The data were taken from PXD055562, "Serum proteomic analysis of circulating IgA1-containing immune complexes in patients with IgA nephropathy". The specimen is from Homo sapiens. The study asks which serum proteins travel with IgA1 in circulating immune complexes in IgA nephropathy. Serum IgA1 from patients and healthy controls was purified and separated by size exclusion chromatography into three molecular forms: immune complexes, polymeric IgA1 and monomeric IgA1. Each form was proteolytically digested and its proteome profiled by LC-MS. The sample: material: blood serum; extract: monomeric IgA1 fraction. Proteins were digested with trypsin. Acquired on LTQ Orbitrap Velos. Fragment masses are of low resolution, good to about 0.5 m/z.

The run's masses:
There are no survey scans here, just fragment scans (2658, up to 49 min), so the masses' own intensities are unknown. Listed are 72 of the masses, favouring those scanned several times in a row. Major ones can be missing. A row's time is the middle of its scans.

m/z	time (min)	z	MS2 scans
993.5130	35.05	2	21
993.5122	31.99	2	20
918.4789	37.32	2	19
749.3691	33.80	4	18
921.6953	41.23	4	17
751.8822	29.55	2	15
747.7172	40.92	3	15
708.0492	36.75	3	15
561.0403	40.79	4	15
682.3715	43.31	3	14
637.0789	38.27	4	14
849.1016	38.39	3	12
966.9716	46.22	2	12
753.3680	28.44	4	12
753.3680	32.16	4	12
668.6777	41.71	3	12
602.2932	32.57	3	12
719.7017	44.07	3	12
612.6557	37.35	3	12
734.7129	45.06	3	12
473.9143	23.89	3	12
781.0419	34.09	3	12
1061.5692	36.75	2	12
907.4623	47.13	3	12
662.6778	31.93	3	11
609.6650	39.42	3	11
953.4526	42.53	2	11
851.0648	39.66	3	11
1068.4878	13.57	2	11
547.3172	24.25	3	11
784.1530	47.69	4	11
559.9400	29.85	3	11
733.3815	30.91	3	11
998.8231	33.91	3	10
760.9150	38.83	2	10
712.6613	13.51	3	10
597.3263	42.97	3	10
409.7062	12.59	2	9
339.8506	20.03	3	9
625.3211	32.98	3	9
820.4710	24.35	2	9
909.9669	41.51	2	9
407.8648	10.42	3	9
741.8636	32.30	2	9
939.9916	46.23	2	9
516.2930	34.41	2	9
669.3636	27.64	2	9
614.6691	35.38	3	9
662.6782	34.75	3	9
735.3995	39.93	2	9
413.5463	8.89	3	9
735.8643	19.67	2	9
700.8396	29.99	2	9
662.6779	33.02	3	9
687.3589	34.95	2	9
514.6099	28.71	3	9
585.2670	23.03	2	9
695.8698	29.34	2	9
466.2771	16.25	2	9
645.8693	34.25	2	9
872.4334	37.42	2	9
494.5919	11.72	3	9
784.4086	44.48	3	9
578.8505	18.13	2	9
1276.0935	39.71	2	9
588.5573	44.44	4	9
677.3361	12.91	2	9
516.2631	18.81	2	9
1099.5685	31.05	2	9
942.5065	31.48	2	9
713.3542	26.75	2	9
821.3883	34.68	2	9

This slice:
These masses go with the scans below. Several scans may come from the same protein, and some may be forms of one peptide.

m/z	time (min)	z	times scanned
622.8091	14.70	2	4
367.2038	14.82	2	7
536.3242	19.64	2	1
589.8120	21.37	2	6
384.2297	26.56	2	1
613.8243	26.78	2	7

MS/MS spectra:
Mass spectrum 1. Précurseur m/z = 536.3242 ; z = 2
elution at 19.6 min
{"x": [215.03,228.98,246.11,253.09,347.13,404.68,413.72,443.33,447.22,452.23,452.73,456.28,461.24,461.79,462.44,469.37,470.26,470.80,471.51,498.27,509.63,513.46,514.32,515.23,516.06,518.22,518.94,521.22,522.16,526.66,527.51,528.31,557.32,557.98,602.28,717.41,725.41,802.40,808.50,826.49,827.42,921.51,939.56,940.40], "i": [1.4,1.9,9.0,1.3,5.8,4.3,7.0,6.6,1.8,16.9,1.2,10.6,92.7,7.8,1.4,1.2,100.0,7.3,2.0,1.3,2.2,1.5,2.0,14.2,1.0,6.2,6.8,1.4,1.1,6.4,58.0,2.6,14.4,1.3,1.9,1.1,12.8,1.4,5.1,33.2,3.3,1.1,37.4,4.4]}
Call: unknown

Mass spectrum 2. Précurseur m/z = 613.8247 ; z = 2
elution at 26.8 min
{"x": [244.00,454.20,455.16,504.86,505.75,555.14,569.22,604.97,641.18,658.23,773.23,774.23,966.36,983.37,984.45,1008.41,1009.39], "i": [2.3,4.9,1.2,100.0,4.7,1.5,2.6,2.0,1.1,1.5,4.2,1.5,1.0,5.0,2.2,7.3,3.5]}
Call: M[+15.9949]APHLRRDSK
Probability: 0.90
Competing matches: none
Ion assignments: y(8)(2+) or y(4) 504.86 | y(8) 1008.41 | y(8) M+1 1009.39

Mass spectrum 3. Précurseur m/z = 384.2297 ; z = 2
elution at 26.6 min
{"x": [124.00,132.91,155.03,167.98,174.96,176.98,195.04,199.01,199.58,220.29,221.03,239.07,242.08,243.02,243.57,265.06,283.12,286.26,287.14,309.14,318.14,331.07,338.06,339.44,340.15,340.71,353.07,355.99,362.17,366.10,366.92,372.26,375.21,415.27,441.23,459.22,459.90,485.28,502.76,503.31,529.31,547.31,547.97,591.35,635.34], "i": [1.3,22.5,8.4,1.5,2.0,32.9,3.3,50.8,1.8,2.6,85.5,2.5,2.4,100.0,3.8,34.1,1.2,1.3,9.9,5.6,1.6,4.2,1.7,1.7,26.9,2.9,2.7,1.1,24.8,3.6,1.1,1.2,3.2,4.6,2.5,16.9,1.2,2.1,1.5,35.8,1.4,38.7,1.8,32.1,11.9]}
Call: no confident match

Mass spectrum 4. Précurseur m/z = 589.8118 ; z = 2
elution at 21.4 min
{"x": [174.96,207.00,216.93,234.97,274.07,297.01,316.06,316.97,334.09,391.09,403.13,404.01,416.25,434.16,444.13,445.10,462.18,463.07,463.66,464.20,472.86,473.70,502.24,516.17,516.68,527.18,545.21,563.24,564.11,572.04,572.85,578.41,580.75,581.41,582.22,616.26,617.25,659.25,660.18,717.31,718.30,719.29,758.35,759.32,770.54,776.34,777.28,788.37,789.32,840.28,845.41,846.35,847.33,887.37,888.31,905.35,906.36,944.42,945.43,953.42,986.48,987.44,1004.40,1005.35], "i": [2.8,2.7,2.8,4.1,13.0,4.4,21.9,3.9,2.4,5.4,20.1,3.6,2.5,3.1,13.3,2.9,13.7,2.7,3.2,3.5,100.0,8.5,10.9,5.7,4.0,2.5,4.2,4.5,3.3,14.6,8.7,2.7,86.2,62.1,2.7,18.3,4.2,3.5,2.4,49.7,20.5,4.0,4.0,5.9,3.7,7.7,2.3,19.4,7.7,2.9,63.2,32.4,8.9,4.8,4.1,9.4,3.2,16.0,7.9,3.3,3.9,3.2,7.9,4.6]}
Call: SVM[+15.9949]KTNDIVR
Probability: 0.50
Competing matches: SM[+15.9949]VKTNDIVR (prob. 0.45)
Ion assignments (first sequence): y(1) 174.96 | y(2) 274.07 | b(3)-18 316.06 | b(3) 334.09 | a(4) 434.16 | b(4)-18 444.13 | b(4) 462.18 | b(4) M+1 463.07 | y(4) 502.24 | b(5)-18 545.21 | b(5) 563.24 | precursor-18(2+) 580.75 | y(5) 616.26 | y(5) M+1 617.25 | b(6)-18 659.25 | y(6) 717.31 | y(6) M+1 718.30 | y(7) 845.41 | y(7) M+1 846.35 | b(8)-18 887.37 | b(8) 905.35 | b(8) M+1 906.36 | b(9)-18 986.48 | b(9) 1004.40 | b(9) M+1 1005.35

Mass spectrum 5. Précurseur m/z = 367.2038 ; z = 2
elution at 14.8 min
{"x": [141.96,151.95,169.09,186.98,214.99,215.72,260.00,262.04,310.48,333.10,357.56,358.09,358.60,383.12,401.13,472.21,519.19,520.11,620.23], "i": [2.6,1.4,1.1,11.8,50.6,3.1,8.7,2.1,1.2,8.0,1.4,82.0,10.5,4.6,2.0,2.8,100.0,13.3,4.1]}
Call: unknown

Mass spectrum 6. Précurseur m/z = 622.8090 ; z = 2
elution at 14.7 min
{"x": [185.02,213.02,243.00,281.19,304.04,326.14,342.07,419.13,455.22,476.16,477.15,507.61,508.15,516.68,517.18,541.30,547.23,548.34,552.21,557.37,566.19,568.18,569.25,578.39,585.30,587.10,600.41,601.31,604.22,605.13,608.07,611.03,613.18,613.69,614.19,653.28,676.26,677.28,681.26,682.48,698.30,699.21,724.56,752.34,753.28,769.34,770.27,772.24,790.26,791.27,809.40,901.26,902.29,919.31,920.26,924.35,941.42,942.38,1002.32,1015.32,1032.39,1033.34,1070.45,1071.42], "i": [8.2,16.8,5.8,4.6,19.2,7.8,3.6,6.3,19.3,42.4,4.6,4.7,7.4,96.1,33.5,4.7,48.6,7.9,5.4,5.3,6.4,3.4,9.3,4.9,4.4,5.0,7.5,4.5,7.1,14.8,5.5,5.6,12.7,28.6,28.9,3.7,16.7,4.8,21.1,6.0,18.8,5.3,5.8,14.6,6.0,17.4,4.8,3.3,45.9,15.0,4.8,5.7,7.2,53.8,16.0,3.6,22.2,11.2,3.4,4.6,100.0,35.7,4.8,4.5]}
Call: LVIENEAGDER
Probability: 0.99
Competing matches: none
Ion assignments: a(2) 185.02 | b(2) 213.02 | y(2) 304.04 | b(3) 326.14 | y(3) 419.13 | b(4) 455.22 | y(4) 476.16 | y(4) M+1 477.15 | y(9)(2+) 516.68 | a(5) 541.30 | y(5) 547.23 | y(5) M+1 548.34 | b(5)-17 552.21 | y(10)(2+) 566.19 | b(5) 569.25 | precursor-18(2+) 613.69 | y(6) 676.26 | y(6) M+1 677.28 | b(6)-17 681.26 | b(6) 698.30 | b(6) M+1 699.21 | b(7)-17 752.34 | b(7)-17 M+1 753.28 | b(7) 769.34 | b(7) M+1 770.27 | y(7)-18 772.24 | y(7) 790.26 | y(7) M+1 791.27 | b(8)-17 809.40 | y(8)-18 901.26 | y(8)-17 902.29 | y(8) 919.31 | y(8) M+1 920.26 | b(9)-17 924.35 | b(9) 941.42 | b(9) M+1 942.38 | y(9)-17 1015.32 | y(9) 1032.39 | y(9) M+1 1033.34 | b(10) 1070.45

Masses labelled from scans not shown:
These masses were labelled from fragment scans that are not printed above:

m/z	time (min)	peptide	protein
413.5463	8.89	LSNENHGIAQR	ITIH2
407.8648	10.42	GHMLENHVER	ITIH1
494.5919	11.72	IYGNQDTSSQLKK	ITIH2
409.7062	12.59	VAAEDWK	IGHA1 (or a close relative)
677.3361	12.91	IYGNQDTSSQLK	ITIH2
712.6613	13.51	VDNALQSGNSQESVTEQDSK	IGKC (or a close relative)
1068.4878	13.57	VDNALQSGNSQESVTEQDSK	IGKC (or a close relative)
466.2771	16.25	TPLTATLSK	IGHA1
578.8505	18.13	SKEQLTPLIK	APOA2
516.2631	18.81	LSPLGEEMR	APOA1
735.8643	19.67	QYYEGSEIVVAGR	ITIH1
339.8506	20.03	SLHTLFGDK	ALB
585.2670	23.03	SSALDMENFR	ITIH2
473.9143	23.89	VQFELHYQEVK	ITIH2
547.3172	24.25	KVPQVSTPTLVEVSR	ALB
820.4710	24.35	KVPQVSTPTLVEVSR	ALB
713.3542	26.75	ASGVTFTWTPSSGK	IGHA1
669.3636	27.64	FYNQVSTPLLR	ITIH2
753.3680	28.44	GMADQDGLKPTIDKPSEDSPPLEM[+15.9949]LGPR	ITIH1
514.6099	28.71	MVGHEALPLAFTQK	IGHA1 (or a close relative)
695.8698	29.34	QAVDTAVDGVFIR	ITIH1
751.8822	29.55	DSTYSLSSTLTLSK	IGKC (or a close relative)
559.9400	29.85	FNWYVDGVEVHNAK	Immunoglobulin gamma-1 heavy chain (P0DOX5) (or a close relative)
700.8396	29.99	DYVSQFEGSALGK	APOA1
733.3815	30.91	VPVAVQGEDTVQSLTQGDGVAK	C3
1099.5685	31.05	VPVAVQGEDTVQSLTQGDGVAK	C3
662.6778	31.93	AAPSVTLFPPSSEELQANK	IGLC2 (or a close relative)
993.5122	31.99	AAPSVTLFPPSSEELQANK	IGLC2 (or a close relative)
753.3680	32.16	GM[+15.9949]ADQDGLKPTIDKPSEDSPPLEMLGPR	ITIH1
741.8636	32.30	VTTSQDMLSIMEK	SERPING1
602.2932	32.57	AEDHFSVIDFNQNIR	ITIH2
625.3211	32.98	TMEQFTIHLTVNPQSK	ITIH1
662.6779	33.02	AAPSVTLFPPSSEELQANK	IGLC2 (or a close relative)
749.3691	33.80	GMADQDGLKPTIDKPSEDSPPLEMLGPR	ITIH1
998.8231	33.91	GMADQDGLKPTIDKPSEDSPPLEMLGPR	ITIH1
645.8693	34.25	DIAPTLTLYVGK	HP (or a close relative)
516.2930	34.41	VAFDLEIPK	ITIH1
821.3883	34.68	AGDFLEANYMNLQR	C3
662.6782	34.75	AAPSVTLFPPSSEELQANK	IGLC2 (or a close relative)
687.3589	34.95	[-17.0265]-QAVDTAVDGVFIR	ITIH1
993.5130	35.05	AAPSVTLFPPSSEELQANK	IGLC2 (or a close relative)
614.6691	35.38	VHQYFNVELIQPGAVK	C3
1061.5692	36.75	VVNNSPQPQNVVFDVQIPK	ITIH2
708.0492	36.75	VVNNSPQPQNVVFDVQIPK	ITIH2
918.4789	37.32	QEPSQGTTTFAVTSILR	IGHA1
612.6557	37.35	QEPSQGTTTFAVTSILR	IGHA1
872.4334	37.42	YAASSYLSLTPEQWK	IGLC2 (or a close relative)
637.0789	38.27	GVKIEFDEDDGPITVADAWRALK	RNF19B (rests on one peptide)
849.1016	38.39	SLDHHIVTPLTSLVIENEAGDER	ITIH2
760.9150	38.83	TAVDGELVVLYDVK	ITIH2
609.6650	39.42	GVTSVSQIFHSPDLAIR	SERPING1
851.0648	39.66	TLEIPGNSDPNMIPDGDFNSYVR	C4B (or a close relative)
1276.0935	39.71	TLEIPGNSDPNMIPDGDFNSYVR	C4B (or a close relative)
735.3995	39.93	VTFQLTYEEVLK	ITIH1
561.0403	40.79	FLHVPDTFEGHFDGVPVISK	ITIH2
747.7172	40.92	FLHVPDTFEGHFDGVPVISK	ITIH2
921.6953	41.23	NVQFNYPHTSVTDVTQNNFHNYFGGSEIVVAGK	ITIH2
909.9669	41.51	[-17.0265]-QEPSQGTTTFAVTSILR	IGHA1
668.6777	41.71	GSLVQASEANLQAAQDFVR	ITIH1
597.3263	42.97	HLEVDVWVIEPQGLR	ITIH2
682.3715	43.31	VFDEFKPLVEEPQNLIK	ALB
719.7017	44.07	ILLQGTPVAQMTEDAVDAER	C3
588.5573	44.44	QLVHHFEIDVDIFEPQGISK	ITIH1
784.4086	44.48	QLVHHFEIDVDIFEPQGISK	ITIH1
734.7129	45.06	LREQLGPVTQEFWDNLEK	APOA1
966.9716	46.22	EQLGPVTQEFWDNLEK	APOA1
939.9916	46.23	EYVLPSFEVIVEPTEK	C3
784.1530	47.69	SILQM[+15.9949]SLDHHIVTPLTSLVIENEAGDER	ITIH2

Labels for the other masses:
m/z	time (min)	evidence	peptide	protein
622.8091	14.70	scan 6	LVIENEAGDER	ITIH2
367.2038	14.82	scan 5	no label	-
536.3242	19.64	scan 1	no label	-
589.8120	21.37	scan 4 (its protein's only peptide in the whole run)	SVM[+15.9949]KTNDIVR (uncertain)	PSMD5, if the peptide is right (rests on one peptide)
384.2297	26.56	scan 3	no label	-
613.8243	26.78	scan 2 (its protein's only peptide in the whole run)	M[+15.9949]APHLRRDSK	SKAP1 (rests on one peptide)
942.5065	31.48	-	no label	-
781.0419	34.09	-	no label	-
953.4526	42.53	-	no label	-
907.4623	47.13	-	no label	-